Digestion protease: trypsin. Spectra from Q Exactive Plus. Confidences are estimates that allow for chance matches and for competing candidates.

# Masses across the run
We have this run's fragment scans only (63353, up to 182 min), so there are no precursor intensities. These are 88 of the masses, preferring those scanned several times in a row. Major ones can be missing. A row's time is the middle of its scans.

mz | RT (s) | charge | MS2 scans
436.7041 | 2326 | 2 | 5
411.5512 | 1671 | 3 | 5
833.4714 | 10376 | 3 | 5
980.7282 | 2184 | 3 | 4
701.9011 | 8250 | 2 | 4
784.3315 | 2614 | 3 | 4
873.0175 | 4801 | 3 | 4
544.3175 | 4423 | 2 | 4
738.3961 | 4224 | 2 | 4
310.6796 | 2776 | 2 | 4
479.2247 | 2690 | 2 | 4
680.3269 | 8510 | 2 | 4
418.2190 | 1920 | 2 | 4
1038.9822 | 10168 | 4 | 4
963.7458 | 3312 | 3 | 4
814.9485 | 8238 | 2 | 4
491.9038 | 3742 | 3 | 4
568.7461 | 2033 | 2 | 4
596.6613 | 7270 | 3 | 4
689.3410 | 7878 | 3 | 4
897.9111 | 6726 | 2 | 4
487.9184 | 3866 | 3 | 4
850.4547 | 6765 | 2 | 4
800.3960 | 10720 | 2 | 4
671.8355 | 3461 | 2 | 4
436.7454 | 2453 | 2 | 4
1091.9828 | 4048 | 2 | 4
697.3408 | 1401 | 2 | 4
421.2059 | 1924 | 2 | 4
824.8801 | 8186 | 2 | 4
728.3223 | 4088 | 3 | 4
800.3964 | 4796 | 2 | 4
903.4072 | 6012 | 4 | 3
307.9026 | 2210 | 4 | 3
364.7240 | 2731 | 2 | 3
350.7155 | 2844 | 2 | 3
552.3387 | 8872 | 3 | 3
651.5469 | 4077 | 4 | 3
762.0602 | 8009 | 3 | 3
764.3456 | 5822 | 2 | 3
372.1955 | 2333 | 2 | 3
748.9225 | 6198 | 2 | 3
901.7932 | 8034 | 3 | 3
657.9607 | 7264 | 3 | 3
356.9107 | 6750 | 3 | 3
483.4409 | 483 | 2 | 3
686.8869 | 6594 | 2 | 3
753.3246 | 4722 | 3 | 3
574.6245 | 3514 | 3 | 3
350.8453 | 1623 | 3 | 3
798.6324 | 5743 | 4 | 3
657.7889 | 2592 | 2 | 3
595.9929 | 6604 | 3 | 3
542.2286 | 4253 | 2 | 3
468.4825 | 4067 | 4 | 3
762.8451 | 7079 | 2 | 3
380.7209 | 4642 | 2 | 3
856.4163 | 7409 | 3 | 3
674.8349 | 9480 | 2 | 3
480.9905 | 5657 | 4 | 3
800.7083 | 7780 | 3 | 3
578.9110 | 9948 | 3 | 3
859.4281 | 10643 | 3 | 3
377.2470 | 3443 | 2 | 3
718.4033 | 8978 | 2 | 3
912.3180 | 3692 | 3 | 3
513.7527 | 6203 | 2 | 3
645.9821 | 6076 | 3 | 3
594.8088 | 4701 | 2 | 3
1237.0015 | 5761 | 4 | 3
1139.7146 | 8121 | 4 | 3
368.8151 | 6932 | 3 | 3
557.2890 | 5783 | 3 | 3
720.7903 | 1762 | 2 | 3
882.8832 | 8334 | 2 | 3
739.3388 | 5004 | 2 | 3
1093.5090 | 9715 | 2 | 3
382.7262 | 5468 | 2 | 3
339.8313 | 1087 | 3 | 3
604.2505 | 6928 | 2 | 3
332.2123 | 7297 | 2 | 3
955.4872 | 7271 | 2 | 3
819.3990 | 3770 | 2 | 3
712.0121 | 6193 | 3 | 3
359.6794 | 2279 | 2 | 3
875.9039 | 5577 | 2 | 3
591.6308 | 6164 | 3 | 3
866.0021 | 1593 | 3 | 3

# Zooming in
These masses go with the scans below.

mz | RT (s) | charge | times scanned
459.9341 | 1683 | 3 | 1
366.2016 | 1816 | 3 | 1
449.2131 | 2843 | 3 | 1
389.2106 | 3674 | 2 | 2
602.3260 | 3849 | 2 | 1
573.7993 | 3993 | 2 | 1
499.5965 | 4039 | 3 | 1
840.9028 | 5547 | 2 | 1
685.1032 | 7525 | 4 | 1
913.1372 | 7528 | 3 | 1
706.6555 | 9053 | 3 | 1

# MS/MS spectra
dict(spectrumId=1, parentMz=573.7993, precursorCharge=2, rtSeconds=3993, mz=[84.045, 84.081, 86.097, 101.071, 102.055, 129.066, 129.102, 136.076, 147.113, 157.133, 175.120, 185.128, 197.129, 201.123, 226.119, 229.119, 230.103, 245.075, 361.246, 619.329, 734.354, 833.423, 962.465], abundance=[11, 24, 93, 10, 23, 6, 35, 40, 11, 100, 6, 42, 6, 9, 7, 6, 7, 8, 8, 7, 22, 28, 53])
Rank 1: AIEVDEETLK 0.99
What each peak is: imm. E-H2O (84.045), imm. K-NH3 (84.081), imm. L/I (86.097), imm. E (102.055), y1-H2O (129.102), y1 (147.113), a2 (157.133), b2 (185.128), int. EV-CO (201.123), int. EV (229.119), int. DE (245.075), y3 (361.246), y5 (619.329), y6 (734.354), y7 (833.423), y8 (962.465)

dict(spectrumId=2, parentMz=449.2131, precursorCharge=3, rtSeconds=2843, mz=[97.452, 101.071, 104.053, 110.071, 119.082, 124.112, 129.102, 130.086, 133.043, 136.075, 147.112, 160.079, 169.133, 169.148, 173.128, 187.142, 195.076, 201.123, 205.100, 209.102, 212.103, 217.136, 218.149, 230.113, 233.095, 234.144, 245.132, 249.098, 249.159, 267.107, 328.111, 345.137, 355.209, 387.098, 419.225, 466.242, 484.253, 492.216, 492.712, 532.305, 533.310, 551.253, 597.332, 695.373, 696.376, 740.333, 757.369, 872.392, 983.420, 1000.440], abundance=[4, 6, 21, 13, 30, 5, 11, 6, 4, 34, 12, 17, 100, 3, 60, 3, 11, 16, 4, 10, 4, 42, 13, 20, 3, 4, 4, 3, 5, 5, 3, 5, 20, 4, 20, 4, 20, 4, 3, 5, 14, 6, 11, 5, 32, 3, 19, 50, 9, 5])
Rank 1: LMTQDC[Carbamidomethyl]LEHAK 0.99
What each peak is: imm. Q (101.071), imm. M (104.053), imm. H (110.071), y1-H2O (129.102), y1-NH3 (130.086), imm. C(cam) (133.043), y1 (147.112), y2-NH3 (201.123), a2 (217.136), y2 (218.149), b2 (245.132), int. TQD (345.137), y3 (355.209), y4-H2O (466.242), y4 (484.253), y8-NH3++ (492.216), y9++ (551.253), y5 (597.332), y6-NH3 (740.333), y6 (757.369), y7 (872.392), y8-NH3 (983.420), y8 (1000.440)

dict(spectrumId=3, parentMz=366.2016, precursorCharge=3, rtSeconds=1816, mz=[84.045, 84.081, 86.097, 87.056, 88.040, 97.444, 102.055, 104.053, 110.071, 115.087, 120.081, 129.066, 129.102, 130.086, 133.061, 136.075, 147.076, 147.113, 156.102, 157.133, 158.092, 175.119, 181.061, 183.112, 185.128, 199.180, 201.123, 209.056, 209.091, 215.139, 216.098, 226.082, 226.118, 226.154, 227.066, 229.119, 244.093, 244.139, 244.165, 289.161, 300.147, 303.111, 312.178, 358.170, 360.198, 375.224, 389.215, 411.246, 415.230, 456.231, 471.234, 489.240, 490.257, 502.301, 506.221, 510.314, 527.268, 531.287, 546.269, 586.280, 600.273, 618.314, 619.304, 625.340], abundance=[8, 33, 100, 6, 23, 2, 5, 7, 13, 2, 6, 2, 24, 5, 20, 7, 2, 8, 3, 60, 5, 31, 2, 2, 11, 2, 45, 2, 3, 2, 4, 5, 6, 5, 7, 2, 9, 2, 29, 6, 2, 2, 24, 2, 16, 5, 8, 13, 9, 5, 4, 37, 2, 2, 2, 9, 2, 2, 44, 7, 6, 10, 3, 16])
Rank 1: DINKDVVHR picked at isotope +1 0.99
What each peak is: imm. K-NH3 (84.081), imm. L/I (86.097), imm. N (87.056), a1 (88.040), imm. H (110.071), y1-NH3 (158.092), y1 (175.119), a2 (201.123), b2 (229.119), y2 (312.178), int. NKD (358.170), y3 (411.246), y4 (510.314), b5 (586.280), y5 (625.340)

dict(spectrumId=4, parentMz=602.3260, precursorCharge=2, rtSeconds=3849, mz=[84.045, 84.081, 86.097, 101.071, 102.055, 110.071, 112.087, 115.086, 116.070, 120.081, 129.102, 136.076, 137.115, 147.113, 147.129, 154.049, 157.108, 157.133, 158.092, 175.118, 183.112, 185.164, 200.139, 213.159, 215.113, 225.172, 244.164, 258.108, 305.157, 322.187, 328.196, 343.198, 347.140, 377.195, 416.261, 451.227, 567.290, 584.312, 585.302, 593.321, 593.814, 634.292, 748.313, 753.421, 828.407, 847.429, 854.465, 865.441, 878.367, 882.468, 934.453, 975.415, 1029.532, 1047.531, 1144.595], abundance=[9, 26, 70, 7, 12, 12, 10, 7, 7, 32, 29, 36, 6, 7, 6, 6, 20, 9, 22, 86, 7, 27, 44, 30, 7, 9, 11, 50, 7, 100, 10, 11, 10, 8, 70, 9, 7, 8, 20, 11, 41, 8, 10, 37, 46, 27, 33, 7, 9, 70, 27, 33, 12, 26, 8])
Rank 1: RLSPVAEEFR 0.99
What each peak is: imm. E-H2O (84.045), imm. L/I (86.097), imm. E (102.055), imm. R-NH3 (112.087), imm. F (120.081), y1-H2O (157.108), y1-NH3 (158.092), y1 (175.118), y2-NH3 (305.157), y2 (322.187), y3 (451.227), prec-H2O++ (593.321), prec-NH3++ (593.814), y5-NH3 (634.292), b7 (753.421), y7 (847.429), a8 (854.465), b8-NH3 (865.441), b8 (882.468), y8 (934.453), b9 (1029.532), y9 (1047.531)

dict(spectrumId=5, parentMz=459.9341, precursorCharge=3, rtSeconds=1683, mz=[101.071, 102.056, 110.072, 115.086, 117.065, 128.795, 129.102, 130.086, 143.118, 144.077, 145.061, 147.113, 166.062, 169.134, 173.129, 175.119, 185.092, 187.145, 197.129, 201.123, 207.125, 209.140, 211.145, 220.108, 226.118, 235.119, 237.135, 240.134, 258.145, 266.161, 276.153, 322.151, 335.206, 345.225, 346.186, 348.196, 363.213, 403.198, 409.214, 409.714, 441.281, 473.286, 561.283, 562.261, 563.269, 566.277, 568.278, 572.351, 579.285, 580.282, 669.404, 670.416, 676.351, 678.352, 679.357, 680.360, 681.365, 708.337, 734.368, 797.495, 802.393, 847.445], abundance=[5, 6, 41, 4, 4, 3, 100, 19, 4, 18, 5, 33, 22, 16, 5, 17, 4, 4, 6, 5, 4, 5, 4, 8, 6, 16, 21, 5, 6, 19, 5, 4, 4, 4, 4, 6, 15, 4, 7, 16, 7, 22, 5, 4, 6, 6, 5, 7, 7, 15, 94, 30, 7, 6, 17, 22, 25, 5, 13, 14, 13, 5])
Rank 1: KESPHKPVQLGR picked at isotope +2 0.99
What each peak is: imm. Q (101.071), imm. E (102.056), imm. H (110.072), y1 (175.119), b2-H2O (240.134), b2 (258.145), int. SPH (322.151), y6++ (335.206), y3 (345.225), int. PHK (363.213), y4 (473.286), b5-H2O (561.283), b5-NH3 (562.261), b5-NH3 isotope (563.269), y5 (572.351), b5 (579.285), y6 (669.404), y7 (797.495)

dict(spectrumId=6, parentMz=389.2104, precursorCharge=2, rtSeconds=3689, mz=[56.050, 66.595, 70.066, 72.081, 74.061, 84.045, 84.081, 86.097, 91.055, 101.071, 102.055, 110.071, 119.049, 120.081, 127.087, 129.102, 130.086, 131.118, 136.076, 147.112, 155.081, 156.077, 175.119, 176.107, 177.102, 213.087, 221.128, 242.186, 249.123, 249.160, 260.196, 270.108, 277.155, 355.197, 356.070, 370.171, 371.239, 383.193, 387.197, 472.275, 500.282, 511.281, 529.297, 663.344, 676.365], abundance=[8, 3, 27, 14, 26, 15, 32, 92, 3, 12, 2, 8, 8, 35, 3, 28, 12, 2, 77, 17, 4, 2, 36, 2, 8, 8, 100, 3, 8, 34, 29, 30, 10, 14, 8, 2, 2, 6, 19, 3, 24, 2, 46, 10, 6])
Rank 1: TFGPDLK 0.99
What each peak is: imm. P (70.066), a1 (74.061), imm. K-NH3 (84.081), imm. L/I (86.097), imm. F (120.081), int. GP-CO (127.087), y1-H2O (129.102), y1-NH3 (130.086), y1 (147.112), int. GP (155.081), int. PD (213.087), a2 (221.128), y2-H2O (242.186), b2 (249.123), y2 (260.196), int. GPD (270.108), int. GPDL (383.193), y4 (472.275), y5-H2O (511.281), y5 (529.297), y6 (676.365)

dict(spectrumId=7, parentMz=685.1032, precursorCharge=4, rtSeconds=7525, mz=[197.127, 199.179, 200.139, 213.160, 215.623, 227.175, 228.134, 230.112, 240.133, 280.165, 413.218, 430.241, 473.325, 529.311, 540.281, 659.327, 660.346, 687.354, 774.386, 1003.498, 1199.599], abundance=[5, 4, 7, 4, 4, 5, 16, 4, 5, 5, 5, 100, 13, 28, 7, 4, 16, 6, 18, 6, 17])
Rank 1: EKLFSSTYQNINIPVTQNMVPSAR 0.90
What each peak is: int. PV (197.127), int. NI-CO (200.139), y4++ (215.623), int. NI (228.134), int. TQ (230.112), b2-H2O (240.133), y4-NH3 (413.218), y4 (430.241), y5 (529.311), y6 (660.346), y7 (774.386), y9 (1003.498), y11 (1199.599)

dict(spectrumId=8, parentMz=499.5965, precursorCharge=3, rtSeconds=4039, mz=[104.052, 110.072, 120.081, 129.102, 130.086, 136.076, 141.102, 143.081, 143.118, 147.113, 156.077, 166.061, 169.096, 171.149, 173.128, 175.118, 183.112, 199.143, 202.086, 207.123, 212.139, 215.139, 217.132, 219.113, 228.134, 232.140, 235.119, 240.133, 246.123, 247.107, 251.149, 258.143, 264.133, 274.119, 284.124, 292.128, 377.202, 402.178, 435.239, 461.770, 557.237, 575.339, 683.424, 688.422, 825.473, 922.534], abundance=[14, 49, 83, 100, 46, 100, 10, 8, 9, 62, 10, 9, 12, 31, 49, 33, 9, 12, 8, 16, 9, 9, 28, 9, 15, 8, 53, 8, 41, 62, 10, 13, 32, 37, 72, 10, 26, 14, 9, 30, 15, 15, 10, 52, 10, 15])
Rank 1: QYPADPHLVVTEK 0.99
What each peak is: imm. H (110.072), y1-H2O (129.102), y1-NH3 (130.086), imm. Y (136.076), y1 (147.113), y2-H2O (258.143), a2 (264.133), b2-H2O (274.119), int. PAD (284.124), b2 (292.128), y3 (377.202), y8++ (461.770), b5-H2O (557.237), y5 (575.339), y6 (688.422), y7 (825.473), y8 (922.534)

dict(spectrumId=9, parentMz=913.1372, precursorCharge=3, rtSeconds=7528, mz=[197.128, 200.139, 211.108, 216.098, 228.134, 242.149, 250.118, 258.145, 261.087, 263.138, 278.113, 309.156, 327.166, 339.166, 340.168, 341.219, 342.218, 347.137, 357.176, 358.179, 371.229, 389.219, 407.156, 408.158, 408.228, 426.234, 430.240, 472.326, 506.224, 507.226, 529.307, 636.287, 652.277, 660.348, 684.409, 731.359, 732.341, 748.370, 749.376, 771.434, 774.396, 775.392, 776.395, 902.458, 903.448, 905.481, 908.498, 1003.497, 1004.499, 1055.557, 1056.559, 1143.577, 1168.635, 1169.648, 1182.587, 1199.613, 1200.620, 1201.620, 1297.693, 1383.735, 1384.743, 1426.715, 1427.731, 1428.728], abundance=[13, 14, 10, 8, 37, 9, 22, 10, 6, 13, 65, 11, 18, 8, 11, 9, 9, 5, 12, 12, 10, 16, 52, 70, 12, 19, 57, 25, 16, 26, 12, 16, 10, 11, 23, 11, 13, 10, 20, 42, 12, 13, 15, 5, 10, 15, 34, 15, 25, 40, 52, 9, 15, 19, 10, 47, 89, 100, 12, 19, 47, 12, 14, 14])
The same neutral mass as scan 7, in a different charge state and at about the same time. Shared peaks include scan 7's y4, y5, y6, y7, y9 and y11.
Rank 1: EKLFSSTYQNINIPVTQNMVPSAR 0.90
What each peak is: b2 (258.145), b3 (371.229), y4 (430.240), y5 (529.307), y6 (660.348), y7 (774.396), b7-H2O (775.392), y8 (902.458), y9 (1003.497), y11-NH3 (1182.587), y11 (1199.613)
Probable second peptide in the scan: GVTSVSQIFHSPDLAIR/2 at m/z 913.99, with y4 (472.326), y7 (771.434), y8 (908.498), y9 (1055.557), b11 (1143.577), y12 (1383.735)

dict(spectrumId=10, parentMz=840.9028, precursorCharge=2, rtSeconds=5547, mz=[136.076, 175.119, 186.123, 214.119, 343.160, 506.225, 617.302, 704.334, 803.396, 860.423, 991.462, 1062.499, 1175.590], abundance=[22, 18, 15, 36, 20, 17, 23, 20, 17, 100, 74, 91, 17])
Rank 1: NVEYLAMGVSGGEAGAR 0.99
What each peak is: imm. Y (136.076), y1 (175.119), a2 (186.123), b2 (214.119), b3 (343.160), b4 (506.225), y7 (617.302), y8 (704.334), y9 (803.396), y10 (860.423), y11 (991.462), y12 (1062.499), y13 (1175.590)

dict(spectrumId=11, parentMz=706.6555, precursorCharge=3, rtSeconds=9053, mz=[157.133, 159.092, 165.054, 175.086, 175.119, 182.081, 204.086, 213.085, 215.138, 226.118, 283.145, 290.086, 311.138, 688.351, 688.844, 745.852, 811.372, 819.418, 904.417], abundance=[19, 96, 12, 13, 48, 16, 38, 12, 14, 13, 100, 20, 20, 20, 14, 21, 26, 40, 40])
Rank 1: none found

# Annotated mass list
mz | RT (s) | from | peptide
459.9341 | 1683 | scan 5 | KESPHKPVQLGR picked at isotope +2
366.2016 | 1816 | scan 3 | DINKDVVHR picked at isotope +1
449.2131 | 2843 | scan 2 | LMTQDC[Carbamidomethyl]LEHAK
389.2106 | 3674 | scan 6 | TFGPDLK
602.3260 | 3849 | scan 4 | RLSPVAEEFR
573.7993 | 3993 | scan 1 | AIEVDEETLK
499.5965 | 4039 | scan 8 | QYPADPHLVVTEK
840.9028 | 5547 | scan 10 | NVEYLAMGVSGGEAGAR
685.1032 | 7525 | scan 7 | EKLFSSTYQNINIPVTQNMVPSAR
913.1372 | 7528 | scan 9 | EKLFSSTYQNINIPVTQNMVPSAR
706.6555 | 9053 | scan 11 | unassigned